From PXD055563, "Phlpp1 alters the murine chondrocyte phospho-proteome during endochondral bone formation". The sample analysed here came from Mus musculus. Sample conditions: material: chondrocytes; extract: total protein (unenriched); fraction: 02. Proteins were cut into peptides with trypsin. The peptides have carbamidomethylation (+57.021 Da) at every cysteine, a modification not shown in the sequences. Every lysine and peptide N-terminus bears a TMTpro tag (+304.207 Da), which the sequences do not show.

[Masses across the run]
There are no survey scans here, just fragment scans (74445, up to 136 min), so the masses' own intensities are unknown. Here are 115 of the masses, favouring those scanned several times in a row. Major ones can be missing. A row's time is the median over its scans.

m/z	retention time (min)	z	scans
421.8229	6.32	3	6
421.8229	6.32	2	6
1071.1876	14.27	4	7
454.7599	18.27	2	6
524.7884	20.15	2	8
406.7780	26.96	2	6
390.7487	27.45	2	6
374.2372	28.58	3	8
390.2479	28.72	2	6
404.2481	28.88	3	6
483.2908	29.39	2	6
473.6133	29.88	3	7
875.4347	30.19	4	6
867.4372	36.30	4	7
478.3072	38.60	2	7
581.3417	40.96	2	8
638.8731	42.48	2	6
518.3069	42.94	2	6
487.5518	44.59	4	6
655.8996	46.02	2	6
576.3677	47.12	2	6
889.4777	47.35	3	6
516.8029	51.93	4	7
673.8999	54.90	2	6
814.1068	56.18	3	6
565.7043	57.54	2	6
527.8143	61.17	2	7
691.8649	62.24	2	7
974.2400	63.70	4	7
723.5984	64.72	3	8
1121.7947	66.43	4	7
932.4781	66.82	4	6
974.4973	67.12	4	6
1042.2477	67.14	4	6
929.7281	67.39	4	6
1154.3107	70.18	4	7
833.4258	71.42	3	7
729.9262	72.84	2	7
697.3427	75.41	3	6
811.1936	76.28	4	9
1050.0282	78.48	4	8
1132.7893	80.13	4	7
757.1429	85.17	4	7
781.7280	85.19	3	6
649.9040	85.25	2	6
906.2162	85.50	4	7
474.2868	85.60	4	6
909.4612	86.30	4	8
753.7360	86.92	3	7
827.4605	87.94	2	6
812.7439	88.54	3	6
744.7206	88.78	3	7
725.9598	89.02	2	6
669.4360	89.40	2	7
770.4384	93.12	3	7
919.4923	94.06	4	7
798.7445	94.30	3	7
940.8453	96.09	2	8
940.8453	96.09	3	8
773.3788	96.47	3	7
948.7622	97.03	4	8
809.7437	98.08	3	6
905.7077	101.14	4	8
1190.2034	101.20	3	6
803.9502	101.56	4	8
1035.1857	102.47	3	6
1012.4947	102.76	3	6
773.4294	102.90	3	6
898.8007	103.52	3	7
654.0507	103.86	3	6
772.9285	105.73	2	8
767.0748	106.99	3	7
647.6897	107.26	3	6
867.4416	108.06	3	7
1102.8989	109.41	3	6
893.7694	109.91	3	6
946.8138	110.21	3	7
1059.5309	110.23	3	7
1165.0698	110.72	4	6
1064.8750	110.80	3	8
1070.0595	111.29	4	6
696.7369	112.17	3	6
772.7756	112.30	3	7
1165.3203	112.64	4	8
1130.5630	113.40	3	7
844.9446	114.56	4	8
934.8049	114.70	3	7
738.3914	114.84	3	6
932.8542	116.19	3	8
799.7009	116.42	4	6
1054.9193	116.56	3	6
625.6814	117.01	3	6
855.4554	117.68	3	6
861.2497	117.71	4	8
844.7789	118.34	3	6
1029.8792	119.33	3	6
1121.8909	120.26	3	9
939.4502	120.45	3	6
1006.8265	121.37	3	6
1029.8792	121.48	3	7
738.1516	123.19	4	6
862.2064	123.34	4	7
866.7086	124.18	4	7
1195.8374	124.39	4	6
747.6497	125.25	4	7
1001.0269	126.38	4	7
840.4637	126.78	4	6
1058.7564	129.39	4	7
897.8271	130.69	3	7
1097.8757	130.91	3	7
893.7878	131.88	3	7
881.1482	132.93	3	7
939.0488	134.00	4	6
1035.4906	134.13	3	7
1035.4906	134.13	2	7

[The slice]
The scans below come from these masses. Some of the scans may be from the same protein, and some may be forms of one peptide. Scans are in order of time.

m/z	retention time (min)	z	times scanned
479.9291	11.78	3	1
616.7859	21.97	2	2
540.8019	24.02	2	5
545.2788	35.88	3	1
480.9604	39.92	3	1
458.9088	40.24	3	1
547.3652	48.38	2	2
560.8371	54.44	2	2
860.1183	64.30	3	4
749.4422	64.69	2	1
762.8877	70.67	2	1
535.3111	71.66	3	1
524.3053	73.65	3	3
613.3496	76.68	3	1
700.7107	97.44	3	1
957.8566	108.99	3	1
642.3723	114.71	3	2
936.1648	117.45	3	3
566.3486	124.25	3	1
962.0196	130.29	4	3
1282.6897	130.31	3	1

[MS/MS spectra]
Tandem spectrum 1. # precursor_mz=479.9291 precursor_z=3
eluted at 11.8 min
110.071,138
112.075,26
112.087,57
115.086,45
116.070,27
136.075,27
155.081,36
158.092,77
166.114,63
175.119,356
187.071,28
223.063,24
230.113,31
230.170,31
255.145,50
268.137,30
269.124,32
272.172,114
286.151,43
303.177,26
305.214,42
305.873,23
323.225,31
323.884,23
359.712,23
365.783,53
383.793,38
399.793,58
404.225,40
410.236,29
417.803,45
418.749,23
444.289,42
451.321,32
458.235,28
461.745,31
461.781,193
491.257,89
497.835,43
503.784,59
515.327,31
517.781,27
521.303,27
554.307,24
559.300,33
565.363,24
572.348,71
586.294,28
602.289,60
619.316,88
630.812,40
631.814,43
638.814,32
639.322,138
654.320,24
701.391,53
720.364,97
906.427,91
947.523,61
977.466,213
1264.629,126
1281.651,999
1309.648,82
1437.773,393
Peak assignments: 175.119 y1, 303.177 y2, 404.225 y3, 491.257 y4, 619.316 y5, 720.364 y6, 906.427 y8, 977.466 y9, 359.712 b4²⁺, 410.236 b5²⁺, 947.523 b6, 517.781 b7²⁺, 158.092 y1-NH3, 286.151 y2-NH3, 602.289 y5-NH3, 515.327 b2-NH3, 572.348 b3-NH3, 701.391 b4-NH3, 559.300 b8-H2O²⁺, 1437.773 parent, 112.087 imm. R-NH3, 305.214 cleaved tag
Sequences that fit: {"RAGETQSTQR": "firm"}
Source protein: Neuron navigator 1 (Nav1, A0A589P973)

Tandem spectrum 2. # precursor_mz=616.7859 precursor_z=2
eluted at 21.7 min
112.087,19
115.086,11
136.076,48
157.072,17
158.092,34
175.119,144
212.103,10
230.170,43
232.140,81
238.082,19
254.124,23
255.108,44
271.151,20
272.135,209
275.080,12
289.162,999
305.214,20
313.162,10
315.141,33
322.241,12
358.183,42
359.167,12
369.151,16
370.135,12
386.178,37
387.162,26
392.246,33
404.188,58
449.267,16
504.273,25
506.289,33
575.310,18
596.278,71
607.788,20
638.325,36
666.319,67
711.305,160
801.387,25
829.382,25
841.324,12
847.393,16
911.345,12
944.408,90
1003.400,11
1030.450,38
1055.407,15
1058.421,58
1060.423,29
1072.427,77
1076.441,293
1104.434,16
Peak assignments: 175.119 y1, 289.162 y2, 404.188 y3, 841.324 y7, 392.246 b1, 449.267 b2, 506.289 b3, 666.319 b4, 829.382 b5, 944.408 b6, 158.092 y1-NH3, 271.151 y2-H2O, 272.135 y2-NH3, 386.178 y3-H2O, 387.162 y3-NH3, 638.325 a4, 801.387 a5, 275.080 internal GGC, 112.087 imm. R-NH3, 136.076 imm. Y, 305.214 cleaved tag
Sequences that fit: {"SGGCYN[Deamidated]NR": "firm"}
Source protein: Calpain-6 (Capn6, O35646)

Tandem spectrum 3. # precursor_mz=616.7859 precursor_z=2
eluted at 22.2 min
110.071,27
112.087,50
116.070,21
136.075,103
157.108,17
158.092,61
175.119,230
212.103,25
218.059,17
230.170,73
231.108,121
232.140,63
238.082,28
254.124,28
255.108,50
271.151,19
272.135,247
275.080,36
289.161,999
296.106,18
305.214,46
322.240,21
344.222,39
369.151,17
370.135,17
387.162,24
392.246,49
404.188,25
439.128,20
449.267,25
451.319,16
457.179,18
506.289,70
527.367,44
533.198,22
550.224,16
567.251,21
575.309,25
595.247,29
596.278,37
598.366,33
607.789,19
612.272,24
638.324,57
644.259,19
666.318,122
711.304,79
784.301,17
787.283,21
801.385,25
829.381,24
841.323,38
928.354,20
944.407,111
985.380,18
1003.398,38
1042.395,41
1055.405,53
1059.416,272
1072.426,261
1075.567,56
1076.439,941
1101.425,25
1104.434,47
The same precursor as scan 2. Shared peaks include that scan's b3, b4, b5, b6, y1, y2, y3 and y7.
Peak assignments: 175.119 y1, 289.161 y2, 404.188 y3, 567.251 y4, 784.301 y6, 841.323 y7, 392.246 b1, 449.267 b2, 506.289 b3, 666.318 b4, 829.381 b5, 944.407 b6, 157.108 y1-H2O, 158.092 y1-NH3, 271.151 y2-H2O, 272.135 y2-NH3, 387.162 y3-NH3, 550.224 y4-NH3, 638.324 a4, 801.385 a5, 218.059 internal GC, 275.080 internal GGC, 439.128 internal CYN[Deamidated], 112.087 imm. R-NH3, 136.075 imm. Y, 305.214 cleaved tag
Sequences that fit: {"SGGCYN[Deamidated]NR": "firm"}
Source protein: Calpain-6 (Capn6, O35646)

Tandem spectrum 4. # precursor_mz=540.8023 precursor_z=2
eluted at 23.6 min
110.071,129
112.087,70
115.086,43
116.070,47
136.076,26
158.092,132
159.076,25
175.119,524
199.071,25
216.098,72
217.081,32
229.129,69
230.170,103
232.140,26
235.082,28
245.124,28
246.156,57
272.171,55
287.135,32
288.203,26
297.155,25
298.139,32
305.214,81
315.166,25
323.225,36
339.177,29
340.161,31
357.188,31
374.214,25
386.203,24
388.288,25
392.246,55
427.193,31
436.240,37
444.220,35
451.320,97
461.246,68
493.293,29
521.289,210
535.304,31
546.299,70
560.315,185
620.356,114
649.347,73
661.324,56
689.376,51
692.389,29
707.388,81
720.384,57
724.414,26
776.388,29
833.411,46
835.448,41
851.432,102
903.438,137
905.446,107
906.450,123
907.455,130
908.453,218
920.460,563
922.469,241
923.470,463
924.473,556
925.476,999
Peak assignments: 175.119 y1, 246.156 y2, 374.214 y3, 461.246 y4, 560.315 y5, 392.246 b1, 521.289 b2, 620.356 b3, 707.388 b4, 835.448 b5, 158.092 y1-NH3, 229.129 y2-NH3, 357.188 y3-NH3, 444.220 y4-NH3, 689.376 b4-H2O, 493.293 a2, 287.135 internal SQA, 297.155 internal VSQ-H2O, 315.166 internal VSQ, 386.203 internal VSQA, 112.087 imm. R-NH3, 305.214 cleaved tag
Sequences that fit: {"SEVSQAR": "good"}
Source protein: Ankycorbin (Rai14, Q9EP71)

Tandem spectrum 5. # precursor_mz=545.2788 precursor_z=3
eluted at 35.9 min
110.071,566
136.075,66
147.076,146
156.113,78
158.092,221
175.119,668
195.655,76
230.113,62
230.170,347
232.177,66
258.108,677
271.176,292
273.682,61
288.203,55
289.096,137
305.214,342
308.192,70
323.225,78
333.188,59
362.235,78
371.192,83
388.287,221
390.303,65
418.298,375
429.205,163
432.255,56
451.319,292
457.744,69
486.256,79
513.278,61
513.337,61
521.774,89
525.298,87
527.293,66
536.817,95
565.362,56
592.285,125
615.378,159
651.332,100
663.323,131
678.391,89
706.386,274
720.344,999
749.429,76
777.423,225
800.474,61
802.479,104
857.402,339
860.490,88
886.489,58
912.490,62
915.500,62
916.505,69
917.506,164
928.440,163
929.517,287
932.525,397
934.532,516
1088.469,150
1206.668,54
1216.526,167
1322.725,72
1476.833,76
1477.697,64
Peak assignments: 175.119 y1, 333.188 y3, 432.255 y4, 592.285 y5, 663.323 y6, 720.344 y7, 857.402 y8, 429.205 y8²⁺, 928.440 y9, 1088.469 y10, 1216.526 y11, 418.298 b1, 706.386 b3, 777.423 b4, 457.744 b5²⁺, 486.256 b6²⁺, 521.774 b7²⁺, 158.092 y1-NH3, 390.303 a1, 678.391 a3, 749.429 a4, 289.096 internal QC, 110.071 imm. H, 305.214 cleaved tag
Sequences that fit: {"IQCAHGACVASR": "firm"}
Source protein: GDP-fucose protein O-fucosyltransferase 4 (Fut11, Q8BHC9)

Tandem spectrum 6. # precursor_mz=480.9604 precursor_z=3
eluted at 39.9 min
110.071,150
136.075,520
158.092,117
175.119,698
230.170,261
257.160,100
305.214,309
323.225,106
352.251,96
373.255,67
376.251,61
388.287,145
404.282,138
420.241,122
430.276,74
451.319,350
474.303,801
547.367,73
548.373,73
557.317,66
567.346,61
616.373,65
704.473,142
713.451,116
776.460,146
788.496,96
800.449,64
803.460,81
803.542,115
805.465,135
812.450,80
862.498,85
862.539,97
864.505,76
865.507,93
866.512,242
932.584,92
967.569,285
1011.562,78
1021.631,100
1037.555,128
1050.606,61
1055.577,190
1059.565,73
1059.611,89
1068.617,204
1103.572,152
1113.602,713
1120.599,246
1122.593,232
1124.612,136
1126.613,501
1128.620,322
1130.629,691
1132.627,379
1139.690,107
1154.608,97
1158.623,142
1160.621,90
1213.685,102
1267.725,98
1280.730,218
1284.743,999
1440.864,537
Peak assignments: 175.119 y1, 373.255 y3, 474.303 y4, 1021.631 y6, 420.241 b1, 967.569 b3, 1068.617 b4, 158.092 y1-NH3, 257.160 y2-NH3, 1050.606 b4-H2O, 1440.864 parent, 305.214 cleaved tag
Sequences that fit: {"DKDTVVR": "good"}
Source protein: Tubulin-specific chaperone D (Tbcd, Q8BYA0)

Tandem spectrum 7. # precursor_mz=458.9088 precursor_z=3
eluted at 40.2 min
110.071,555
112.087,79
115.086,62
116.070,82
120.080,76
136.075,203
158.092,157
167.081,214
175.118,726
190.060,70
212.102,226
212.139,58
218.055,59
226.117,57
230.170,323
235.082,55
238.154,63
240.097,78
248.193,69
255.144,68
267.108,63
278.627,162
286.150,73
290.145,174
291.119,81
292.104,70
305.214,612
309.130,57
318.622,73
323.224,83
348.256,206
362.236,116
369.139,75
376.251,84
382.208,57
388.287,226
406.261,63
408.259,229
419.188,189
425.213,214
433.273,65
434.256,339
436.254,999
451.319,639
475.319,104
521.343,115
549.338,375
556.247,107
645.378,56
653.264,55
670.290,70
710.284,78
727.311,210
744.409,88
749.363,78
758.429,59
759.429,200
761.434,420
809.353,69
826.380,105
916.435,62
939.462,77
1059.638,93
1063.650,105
Peak assignments: 175.118 y1, 290.145 y2, 419.188 y3, 556.247 y4, 278.627 y4²⁺, 670.290 y5, 727.311 y6, 826.380 y7, 939.462 y8, 436.254 b1, 549.338 b2, 158.092 y1-NH3, 653.264 y5-NH3, 710.284 y6-NH3, 809.353 y7-NH3, 408.259 a1, 521.343 a2, 267.108 internal HE, 309.130 internal GNH, 110.071 imm. H, 112.087 imm. R-NH3, 305.214 cleaved tag
Sequences that fit: {"MIVGNHEDR": "firm"}
Source protein: Glycerol-3-phosphate acyltransferase 4 (Gpat4, Q8K2C8)

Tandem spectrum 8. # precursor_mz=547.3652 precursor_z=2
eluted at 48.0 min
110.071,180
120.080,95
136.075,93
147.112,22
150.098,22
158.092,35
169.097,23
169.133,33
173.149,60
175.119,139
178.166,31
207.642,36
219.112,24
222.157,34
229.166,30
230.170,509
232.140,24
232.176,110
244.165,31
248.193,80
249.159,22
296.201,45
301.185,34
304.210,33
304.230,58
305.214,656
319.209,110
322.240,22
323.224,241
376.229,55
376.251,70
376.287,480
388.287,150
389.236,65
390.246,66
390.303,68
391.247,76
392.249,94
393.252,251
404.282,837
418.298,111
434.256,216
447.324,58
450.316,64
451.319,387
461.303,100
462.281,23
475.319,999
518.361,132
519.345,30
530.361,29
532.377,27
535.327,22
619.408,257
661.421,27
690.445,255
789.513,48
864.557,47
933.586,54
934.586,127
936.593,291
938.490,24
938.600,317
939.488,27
Peak assignments: nothing assigned
Sequences that fit: unknown

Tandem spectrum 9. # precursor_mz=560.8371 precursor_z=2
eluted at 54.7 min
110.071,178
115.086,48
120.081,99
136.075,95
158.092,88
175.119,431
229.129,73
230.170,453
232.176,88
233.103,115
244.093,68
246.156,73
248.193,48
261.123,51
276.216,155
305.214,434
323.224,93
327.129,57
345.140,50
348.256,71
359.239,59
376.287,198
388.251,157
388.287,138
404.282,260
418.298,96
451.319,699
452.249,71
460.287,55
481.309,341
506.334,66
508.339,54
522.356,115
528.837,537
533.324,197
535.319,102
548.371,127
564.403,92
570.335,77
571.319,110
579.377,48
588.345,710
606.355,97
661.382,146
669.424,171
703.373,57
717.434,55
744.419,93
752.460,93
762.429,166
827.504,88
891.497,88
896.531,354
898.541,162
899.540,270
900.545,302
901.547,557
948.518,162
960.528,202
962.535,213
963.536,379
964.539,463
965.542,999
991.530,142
Peak assignments: 175.119 y1, 246.156 y2, 359.239 y3, 460.287 y4, 588.345 y5, 703.373 y6, 418.298 b1, 533.324 b2, 661.382 b3, 762.429 b4, 158.092 y1-NH3, 229.129 y2-NH3, 570.335 y5-H2O, 571.319 y5-NH3, 744.419 b4-H2O, 305.214 cleaved tag
Sequences that fit: {"LDQTIAR": "firm"}
Source protein: SWI/SNF-related matrix-associated actin-dependent regulator of chromatin subfamily D member 2 (Smarcd2, Q99JR8)

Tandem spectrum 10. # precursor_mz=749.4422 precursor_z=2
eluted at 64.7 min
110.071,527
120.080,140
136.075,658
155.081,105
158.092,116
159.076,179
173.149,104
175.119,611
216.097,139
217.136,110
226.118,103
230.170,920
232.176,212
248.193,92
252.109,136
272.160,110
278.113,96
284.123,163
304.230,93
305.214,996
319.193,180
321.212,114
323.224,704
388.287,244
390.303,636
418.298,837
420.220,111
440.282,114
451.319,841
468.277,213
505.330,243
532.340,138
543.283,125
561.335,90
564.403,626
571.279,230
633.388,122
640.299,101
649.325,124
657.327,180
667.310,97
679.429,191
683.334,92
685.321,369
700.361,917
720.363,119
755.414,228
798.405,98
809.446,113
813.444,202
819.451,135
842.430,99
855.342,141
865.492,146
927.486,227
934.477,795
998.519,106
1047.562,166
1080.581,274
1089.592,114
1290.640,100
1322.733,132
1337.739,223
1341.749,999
Peak assignments: 451.319 y1, 564.403 y2, 679.429 y3, 865.492 y5, 1080.581 y7, 418.298 b1, 505.330 b2, 633.388 b3, 819.451 b5, 934.477 b6, 1047.562 b7, 390.303 a1, 305.214 cleaved tag
Sequences that fit: {"ISQDADLK": "firm"}
Source protein: Ankycorbin (Rai14, Q9EP71)

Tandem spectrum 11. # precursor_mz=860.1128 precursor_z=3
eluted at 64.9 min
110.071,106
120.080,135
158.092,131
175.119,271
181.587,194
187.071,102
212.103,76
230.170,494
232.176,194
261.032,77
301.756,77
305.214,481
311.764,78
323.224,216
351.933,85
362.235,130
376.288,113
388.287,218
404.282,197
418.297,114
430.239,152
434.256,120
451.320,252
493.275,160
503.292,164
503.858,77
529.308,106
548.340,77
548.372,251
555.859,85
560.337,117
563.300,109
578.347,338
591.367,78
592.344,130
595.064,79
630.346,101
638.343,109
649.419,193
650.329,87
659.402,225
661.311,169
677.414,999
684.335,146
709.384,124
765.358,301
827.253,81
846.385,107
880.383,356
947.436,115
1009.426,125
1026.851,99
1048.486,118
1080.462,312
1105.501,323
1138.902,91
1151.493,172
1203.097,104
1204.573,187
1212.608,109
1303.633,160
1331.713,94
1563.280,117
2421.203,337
Peak assignments: 175.119 y1, 430.239 y4, 661.311 y6, 846.385 y8, 947.436 y9, 1048.486 y10, 1105.501 y11, 1204.573 y12, 1303.633 y13, 404.282 b1, 578.347 b3, 677.414 b4, 158.092 y1-NH3, 560.337 b3-H2O, 659.402 b4-H2O, 376.288 a1, 649.419 a4, 305.214 cleaved tag
Sequences that fit: {"VSSVPSNSNVVVGTTNACAPSAR": "firm"}

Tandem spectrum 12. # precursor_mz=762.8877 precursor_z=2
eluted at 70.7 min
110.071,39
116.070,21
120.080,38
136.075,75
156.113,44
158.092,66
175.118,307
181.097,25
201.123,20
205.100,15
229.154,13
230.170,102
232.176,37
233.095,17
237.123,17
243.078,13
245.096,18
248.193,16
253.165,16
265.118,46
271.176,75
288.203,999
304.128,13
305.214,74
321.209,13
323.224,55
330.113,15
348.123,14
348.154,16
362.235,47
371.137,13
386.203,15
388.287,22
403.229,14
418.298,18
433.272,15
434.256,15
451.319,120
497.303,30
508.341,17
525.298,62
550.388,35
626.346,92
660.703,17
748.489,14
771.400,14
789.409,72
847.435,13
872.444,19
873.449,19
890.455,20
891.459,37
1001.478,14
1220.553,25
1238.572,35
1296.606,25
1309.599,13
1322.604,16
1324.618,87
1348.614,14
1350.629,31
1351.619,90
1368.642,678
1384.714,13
Peak assignments: 175.118 y1, 288.203 y2, 403.229 y3, 362.235 b1, 525.298 b2, 626.346 b3, 789.409 b4, 890.455 b5, 158.092 y1-NH3, 271.176 y2-NH3, 386.203 y3-NH3, 771.400 b4-H2O, 872.444 b5-H2O, 497.303 a2, 205.100 internal TM-CO, 233.095 internal TM, 237.123 internal YT-CO, 265.118 internal YT, 330.113 internal MTD-H2O, 348.123 internal MTD, 136.075 imm. Y, 305.214 cleaved tag, 873.449 b5-H2O+i
Sequences that fit: {"GYTYTMTDIR": "firm"}
Source protein: Calpain-6 (Capn6, O35646)

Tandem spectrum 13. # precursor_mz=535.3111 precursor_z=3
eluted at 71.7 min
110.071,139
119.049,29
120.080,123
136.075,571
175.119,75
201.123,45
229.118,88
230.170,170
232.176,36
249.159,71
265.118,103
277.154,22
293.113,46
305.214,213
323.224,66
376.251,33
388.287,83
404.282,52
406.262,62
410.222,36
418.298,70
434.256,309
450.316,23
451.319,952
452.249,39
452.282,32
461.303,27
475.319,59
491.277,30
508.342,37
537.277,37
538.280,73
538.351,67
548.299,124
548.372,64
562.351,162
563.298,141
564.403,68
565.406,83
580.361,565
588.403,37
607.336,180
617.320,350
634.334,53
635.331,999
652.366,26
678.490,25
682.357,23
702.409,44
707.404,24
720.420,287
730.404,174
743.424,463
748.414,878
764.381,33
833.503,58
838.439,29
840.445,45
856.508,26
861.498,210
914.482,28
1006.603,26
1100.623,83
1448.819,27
Peak assignments: 451.319 y1, 580.361 y2, 743.424 y3, 856.508 y4, 434.256 b1, 491.277 b2, 548.299 b3, 635.331 b4, 748.414 b5, 861.498 b6, 562.351 y2-H2O, 617.320 b4-H2O, 730.404 b5-H2O, 406.262 a1, 607.336 a4, 720.420 a5, 833.503 a6, 201.123 internal SL, 249.159 internal IY-CO, 265.118 internal YE-CO, 277.154 internal IY, 293.113 internal YE, 136.075 imm. Y, 305.214 cleaved tag
Sequences that fit: {"EGGSLIYEK": "firm"}
Source protein: Sodium-coupled neutral amino acid transporter 4 (Slc38a4, Q8R1S9)

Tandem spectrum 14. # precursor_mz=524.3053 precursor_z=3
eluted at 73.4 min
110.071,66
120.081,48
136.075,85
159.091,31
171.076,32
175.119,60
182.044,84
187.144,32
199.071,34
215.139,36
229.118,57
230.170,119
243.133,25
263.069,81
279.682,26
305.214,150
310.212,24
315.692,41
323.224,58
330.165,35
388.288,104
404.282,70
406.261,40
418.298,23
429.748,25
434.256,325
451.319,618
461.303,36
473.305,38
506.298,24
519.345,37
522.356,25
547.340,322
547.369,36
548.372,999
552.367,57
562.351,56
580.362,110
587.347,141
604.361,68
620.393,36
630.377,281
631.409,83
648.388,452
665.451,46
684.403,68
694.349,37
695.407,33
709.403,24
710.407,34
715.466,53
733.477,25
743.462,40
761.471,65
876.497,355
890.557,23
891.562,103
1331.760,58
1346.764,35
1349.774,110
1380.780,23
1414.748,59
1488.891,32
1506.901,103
Peak assignments: 451.319 y1, 548.372 y2, 695.407 y3, 434.256 b1, 547.340 b2, 648.388 b3, 761.471 b4, 876.497 b5, 631.409 y3-CH4SO, 630.377 b3-H2O, 743.462 b4-H2O, 406.261 a1, 519.345 a2, 620.393 a3, 733.477 a4, 187.144 internal LT-CO, 215.139 internal LT, 229.118 internal LD, 263.069 internal DM[Oxidation], 330.165 internal TLD, 305.214 cleaved tag
Sequences that fit: {"ELTLDM[Oxidation]PK": "firm"}
Source protein: Calpain-6 (Capn6, O35646)

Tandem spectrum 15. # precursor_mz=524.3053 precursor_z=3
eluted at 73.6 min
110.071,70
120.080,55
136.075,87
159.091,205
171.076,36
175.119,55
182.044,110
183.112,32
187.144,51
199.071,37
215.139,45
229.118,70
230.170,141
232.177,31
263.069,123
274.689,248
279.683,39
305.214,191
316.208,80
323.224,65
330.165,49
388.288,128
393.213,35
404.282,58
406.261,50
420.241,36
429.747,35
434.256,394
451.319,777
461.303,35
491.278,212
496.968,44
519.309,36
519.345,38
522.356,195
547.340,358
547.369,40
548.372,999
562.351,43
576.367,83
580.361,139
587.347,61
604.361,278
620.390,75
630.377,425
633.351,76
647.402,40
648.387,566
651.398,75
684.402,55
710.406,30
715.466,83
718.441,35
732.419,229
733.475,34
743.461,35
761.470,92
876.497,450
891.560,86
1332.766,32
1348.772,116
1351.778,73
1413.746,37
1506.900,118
Same precursor as scan 14 and at about the same time. The peaks in common include that scan's b1, b2, b3, b4, b5, y1 and y2.
Peak assignments: 451.319 y1, 548.372 y2, 274.689 y2²⁺, 434.256 b1, 547.340 b2, 648.387 b3, 761.470 b4, 876.497 b5, 630.377 b3-H2O, 743.461 b4-H2O, 406.261 a1, 519.345 a2, 620.390 a3, 733.475 a4, 187.144 internal LT-CO, 215.139 internal LT, 229.118 internal LD, 263.069 internal DM[Oxidation], 330.165 internal TLD, 305.214 cleaved tag
Sequences that fit: {"ELTLDM[Oxidation]PK": "firm"}
Source protein: Calpain-6 (Capn6, O35646)

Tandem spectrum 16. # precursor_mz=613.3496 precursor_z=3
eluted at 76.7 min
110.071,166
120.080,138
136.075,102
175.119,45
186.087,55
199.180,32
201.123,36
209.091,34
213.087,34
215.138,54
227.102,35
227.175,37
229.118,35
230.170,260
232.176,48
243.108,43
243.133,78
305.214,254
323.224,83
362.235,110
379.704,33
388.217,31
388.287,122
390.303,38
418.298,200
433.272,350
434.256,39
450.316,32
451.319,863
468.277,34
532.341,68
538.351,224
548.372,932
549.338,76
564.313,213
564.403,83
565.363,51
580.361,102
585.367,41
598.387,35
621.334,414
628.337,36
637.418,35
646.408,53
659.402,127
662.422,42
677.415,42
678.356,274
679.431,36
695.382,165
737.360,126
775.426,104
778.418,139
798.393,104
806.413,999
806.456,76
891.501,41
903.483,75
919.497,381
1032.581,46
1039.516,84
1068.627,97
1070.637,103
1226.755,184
Peak assignments: 451.319 y1, 548.372 y2, 677.415 y3, 806.456 y4, 433.272 b1, 564.313 b2, 621.334 b3, 678.356 b4, 806.413 b5, 919.497 b6, 1032.581 b7, 659.402 y3-H2O, 778.418 a5, 891.501 a6, 186.087 internal GQ, 199.180 internal LL-CO, 209.091 internal EP-H2O, 215.138 internal LE-CO, 227.102 internal EP, 227.175 internal LL, 243.108 internal GGQ, 243.133 internal LE, 305.214 cleaved tag
Sequences that fit: {"QMGGQLLEEPK": "firm"}
Source protein: Netrin receptor UNC5C (Unc5c, O08747)

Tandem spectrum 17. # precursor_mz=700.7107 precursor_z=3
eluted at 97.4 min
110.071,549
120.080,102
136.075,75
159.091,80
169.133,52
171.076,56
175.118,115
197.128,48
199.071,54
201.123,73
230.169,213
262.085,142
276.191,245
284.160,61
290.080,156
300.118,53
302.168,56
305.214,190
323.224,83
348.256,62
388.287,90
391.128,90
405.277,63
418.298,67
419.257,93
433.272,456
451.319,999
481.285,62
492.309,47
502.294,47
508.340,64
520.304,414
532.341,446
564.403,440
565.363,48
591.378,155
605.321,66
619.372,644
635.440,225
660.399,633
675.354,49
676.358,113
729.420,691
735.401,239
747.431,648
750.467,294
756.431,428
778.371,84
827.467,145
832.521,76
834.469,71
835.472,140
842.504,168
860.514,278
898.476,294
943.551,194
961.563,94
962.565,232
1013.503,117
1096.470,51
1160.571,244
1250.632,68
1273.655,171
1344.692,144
Peak assignments: 175.118 y1, 898.476 y7, 1013.503 y8, 1160.571 y9, 1273.655 y10, 1344.692 y11, 419.257 b1, 520.304 b2, 619.372 b3, 756.431 b4, 827.467 b5, 502.294 b2-H2O, 492.309 a2, 591.378 a3, 110.071 imm. H, 120.080 imm. F, 136.075 imm. Y, 305.214 cleaved tag
Sequences that fit: {"NTVHAIFDTQAIFYR": "firm"}
Source protein: Calpain-6 (Capn6, O35646)
Apparently also in the isolation window: QVQSLTCEVDALK, 3+, precursor 700.39. Ions: 451.319 y1, 532.341 b2, 564.403 y2, 635.440 y3, 660.399 b3, 747.431 b4, 750.467 y4, 860.514 b5, 961.563 b6, 1250.632 b8

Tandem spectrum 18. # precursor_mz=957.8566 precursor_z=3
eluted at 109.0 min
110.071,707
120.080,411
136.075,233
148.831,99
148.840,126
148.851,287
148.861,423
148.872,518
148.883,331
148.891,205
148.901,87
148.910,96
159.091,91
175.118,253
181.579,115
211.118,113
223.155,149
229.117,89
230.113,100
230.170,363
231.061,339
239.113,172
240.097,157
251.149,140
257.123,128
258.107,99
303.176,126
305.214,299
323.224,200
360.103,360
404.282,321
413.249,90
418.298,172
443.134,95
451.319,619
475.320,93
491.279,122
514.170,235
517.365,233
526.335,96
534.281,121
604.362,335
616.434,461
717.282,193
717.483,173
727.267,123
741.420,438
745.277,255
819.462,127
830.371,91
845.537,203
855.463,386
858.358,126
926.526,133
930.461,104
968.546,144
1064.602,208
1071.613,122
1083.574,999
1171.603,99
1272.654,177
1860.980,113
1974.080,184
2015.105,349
Peak assignments: 175.118 y1, 303.176 y2, 930.461 y7, 1171.603 y9, 1272.654 y10, 404.282 b1, 517.365 b2, 616.434 b3, 717.483 b4, 845.537 b5, 305.214 cleaved tag
Sequences that fit: {"VLVTQQQVAQAETQLQELQEQR": "good"}
Source protein: E3 ubiquitin-protein ligase TRIM65 (Trim65, Q8BFW4)

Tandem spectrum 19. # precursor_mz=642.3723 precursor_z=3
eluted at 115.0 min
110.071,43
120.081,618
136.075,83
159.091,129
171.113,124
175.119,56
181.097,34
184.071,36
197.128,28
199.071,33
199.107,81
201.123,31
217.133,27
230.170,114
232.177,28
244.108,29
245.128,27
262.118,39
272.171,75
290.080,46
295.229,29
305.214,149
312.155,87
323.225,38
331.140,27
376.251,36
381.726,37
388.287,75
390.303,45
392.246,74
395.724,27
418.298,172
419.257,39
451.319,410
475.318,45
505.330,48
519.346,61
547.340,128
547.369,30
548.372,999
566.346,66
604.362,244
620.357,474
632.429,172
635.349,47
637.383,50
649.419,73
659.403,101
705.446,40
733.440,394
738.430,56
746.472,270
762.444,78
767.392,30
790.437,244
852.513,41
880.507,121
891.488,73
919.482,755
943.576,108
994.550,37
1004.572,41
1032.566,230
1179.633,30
Peak assignments: 451.319 y1, 548.372 y2, 649.419 y3, 746.472 y4, 418.298 b1, 547.340 b2, 604.362 b3, 790.437 b4, 919.482 b5, 1032.566 b6, 1179.633 b7, 390.303 a1, 519.346 a2, 762.444 a4, 891.488 a5, 1004.572 a6, 171.113 internal PT-CO, 181.097 internal PT-H2O, 199.107 internal PT, 217.133 internal FP-CO, 244.108 internal GW, 245.128 internal FP, 120.081 imm. F, 159.091 imm. W, 305.214 cleaved tag
Sequences that fit: {"LEGWELFPTPK": "firm"}
Source protein: NADH dehydrogenase [ubiquinone] 1 alpha subcomplex subunit 11 (Ndufa11, Q9D8B4)
Apparently also in the isolation window: ITLPVDFVTADK, 3+, precursor 643.05. Ions: 566.346 y2, 632.429 b3, 637.383 y3, 738.430 y4, 943.576 b6

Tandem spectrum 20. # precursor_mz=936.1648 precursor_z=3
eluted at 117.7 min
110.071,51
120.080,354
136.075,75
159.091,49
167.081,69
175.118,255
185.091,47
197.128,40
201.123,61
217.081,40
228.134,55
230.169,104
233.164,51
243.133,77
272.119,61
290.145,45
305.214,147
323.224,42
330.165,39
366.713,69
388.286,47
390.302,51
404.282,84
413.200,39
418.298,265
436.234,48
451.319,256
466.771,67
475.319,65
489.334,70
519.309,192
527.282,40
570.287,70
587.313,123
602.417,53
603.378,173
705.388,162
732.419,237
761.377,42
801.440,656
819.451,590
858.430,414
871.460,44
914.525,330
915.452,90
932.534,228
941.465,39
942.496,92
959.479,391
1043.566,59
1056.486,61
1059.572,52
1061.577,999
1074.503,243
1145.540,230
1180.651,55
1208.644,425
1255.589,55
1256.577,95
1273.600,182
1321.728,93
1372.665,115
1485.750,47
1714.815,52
Peak assignments: 175.118 y1, 290.145 y2, 587.313 y5, 761.377 y7, 858.430 y8, 959.479 y9, 1074.503 y10, 1145.540 y11, 1273.600 y12, 1372.665 y13, 1485.750 y14, 418.298 b1, 475.319 b2, 603.378 b3, 732.419 b4, 819.451 b5, 932.534 b6, 1061.577 b7, 1208.644 b8, 1321.728 b9, 570.287 y5-NH3, 941.465 y9-H2O, 1056.486 y10-H2O, 1255.589 y12-H2O, 1256.577 y12-NH3, 801.440 b5-H2O, 914.525 b6-H2O, 1043.566 b7-H2O, 390.302 a1, 1180.651 a8, 167.081 internal PS-H2O, 185.091 internal PS, 201.123 internal SL, 217.081 internal ES, 228.134 internal VQ, 243.133 internal LE, 330.165 internal ESL, 413.200 internal PSID, 120.080 imm. F, 305.214 cleaved tag
Sequences that fit: {"IGQESLEFILVQADTPSSPSIDR": "firm"}
Source protein: Neural cell adhesion molecule 1 (Ncam1, P13595)

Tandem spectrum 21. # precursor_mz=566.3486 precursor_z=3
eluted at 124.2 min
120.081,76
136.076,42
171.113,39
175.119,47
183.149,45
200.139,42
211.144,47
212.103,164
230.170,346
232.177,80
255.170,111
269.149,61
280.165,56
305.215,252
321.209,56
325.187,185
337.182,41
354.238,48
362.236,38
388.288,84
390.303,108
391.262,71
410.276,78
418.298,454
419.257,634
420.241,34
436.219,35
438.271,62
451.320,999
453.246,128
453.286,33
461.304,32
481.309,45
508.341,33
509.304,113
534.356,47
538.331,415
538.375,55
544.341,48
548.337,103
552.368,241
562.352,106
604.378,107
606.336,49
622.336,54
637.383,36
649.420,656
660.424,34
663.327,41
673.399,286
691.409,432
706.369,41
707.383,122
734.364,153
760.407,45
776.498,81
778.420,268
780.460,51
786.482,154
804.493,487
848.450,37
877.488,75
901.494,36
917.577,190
Peak assignments: 451.320 y1, 552.368 y2, 649.420 y3, 780.460 y4, 418.298 b1, 604.378 b2, 691.409 b3, 804.493 b4, 917.577 b5, 534.356 y2-H2O, 438.271 y5-H2O²⁺, 538.331 y7-H2O²⁺, 673.399 b3-H2O, 786.482 b4-H2O, 390.303 a1, 776.498 a4, 305.215 cleaved tag
Sequences that fit: {"LWSLLMPTK": "firm"}
Source protein: ELMO domain-containing protein 2 (Elmod2, Q8BGF6)

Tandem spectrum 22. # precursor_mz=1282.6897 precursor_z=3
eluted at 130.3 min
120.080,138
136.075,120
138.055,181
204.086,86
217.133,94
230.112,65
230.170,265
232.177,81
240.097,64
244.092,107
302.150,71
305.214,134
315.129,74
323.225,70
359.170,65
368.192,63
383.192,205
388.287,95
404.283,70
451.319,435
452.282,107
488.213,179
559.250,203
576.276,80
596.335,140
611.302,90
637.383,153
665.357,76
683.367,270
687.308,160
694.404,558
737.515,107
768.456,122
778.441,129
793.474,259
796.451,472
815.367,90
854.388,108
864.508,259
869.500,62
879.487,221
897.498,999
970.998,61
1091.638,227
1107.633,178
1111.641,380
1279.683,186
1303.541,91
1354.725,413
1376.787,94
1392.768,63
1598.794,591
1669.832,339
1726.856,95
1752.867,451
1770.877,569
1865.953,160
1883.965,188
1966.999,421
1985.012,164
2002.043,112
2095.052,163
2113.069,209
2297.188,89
Peak assignments: 451.319 y1, 637.383 y3, 694.404 y4, 793.474 y5, 864.508 y6, 1091.638 y8, 1376.787 y10, 737.515 b1, 1111.641 b4, 1354.725 b6, 1598.794 b8, 1669.832 b9, 1770.877 b10, 1883.965 b11, 1985.012 b12, 2113.069 b13, 2297.188 b15, 1752.867 b10-H2O, 1865.953 b11-H2O, 1966.999 b12-H2O, 2095.052 b13-H2O, 230.112 internal TQ, 244.092 internal QD, 359.170 internal TAW, 305.214 cleaved tag
Sequences that fit: {"KMQDQDEDATLTQLATAWVNLAVGGEK selected as M+1": "firm"}
Source protein: Coatomer subunit epsilon (Cope, O89079)

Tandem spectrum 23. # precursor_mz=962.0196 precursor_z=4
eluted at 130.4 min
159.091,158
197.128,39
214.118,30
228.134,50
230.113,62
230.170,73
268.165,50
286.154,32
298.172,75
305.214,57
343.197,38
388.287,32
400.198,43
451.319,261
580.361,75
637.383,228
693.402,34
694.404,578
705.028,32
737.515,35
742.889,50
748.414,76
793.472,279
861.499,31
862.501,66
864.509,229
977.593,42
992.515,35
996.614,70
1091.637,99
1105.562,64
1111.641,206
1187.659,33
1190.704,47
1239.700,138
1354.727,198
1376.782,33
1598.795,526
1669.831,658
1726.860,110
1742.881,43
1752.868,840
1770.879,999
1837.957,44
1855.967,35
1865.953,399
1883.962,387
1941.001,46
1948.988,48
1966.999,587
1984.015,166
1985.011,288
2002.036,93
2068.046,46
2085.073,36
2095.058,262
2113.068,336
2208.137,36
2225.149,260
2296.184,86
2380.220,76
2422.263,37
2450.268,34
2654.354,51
Peak assignments: 451.319 y1, 580.361 y2, 637.383 y3, 694.404 y4, 793.472 y5, 864.509 y6, 977.593 y7, 1091.637 y8, 1190.704 y9, 1376.782 y10, 737.515 b1, 996.614 b3, 1111.641 b4, 1239.700 b5, 1354.727 b6, 1598.795 b8, 1669.831 b9, 1770.879 b10, 1883.962 b11, 1985.011 b12, 2113.068 b13, 1752.868 b10-H2O, 1865.953 b11-H2O, 1966.999 b12-H2O, 2095.058 b13-H2O, 2208.137 b14-H2O, 2380.220 b16-H2O, 1742.881 a10, 1855.967 a11, 2085.073 a13, 214.118 internal VN, 228.134 internal NL, 230.113 internal TQ, 286.154 internal WV, 343.197 internal LTQ, 400.198 internal WVN, 159.091 imm. W, 305.214 cleaved tag
Sequences that fit: {"KMQDQDEDATLTQLATAWVNLAVGGEK": "firm"}
Source protein: Coatomer subunit epsilon (Cope, O89079)

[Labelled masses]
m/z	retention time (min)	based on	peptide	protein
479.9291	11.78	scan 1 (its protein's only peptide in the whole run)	RAGETQSTQR	Nav1 (rests on one peptide)
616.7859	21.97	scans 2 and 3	SGGCYN[Deamidated]NR	Capn6
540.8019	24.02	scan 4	SEVSQAR	Rai14
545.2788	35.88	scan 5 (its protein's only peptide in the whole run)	IQCAHGACVASR	Fut11 (rests on one peptide)
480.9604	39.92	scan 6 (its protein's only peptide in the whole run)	DKDTVVR	Tbcd (rests on one peptide)
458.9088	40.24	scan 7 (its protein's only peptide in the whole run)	MIVGNHEDR	Gpat4 (rests on one peptide)
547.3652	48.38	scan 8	no label	-
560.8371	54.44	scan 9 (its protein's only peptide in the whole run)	LDQTIAR	Smarcd2 (rests on one peptide)
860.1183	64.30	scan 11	VSSVPSNSNVVVGTTNACAPSAR	-
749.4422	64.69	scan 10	ISQDADLK	Rai14
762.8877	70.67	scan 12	GYTYTMTDIR	Capn6
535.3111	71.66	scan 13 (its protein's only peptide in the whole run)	EGGSLIYEK	Slc38a4 (rests on one peptide)
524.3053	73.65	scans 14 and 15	ELTLDM[Oxidation]PK	Capn6
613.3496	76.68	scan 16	QMGGQLLEEPK	Unc5c
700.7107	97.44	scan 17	NTVHAIFDTQAIFYR	Capn6
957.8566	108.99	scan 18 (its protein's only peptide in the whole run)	VLVTQQQVAQAETQLQELQEQR	Trim65 (rests on one peptide)
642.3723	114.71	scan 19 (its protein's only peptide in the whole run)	LEGWELFPTPK	Ndufa11 (rests on one peptide)
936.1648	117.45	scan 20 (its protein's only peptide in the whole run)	IGQESLEFILVQADTPSSPSIDR	Ncam1 (rests on one peptide)
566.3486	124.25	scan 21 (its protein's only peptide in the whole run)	LWSLLMPTK	Elmod2 (rests on one peptide)
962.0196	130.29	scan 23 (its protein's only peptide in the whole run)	KMQDQDEDATLTQLATAWVNLAVGGEK	Cope (rests on one peptide)
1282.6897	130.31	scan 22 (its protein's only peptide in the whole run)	KMQDQDEDATLTQLATAWVNLAVGGEK selected as M+1	Cope (rests on one peptide)

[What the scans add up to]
- Scans 2, 3, 12, 14, 15 and 17: 4 peptides of Calpain-6 (Capn6, O35646). These scans cover residues 251-260, 371-378, 496-503 and 557-571 of its 641 residues.
- Scans 4 and 10: 2 peptides of Ankycorbin (Rai14, Q9EP71). These scans cover residues 241-248 and 825-831 of its 979 residues.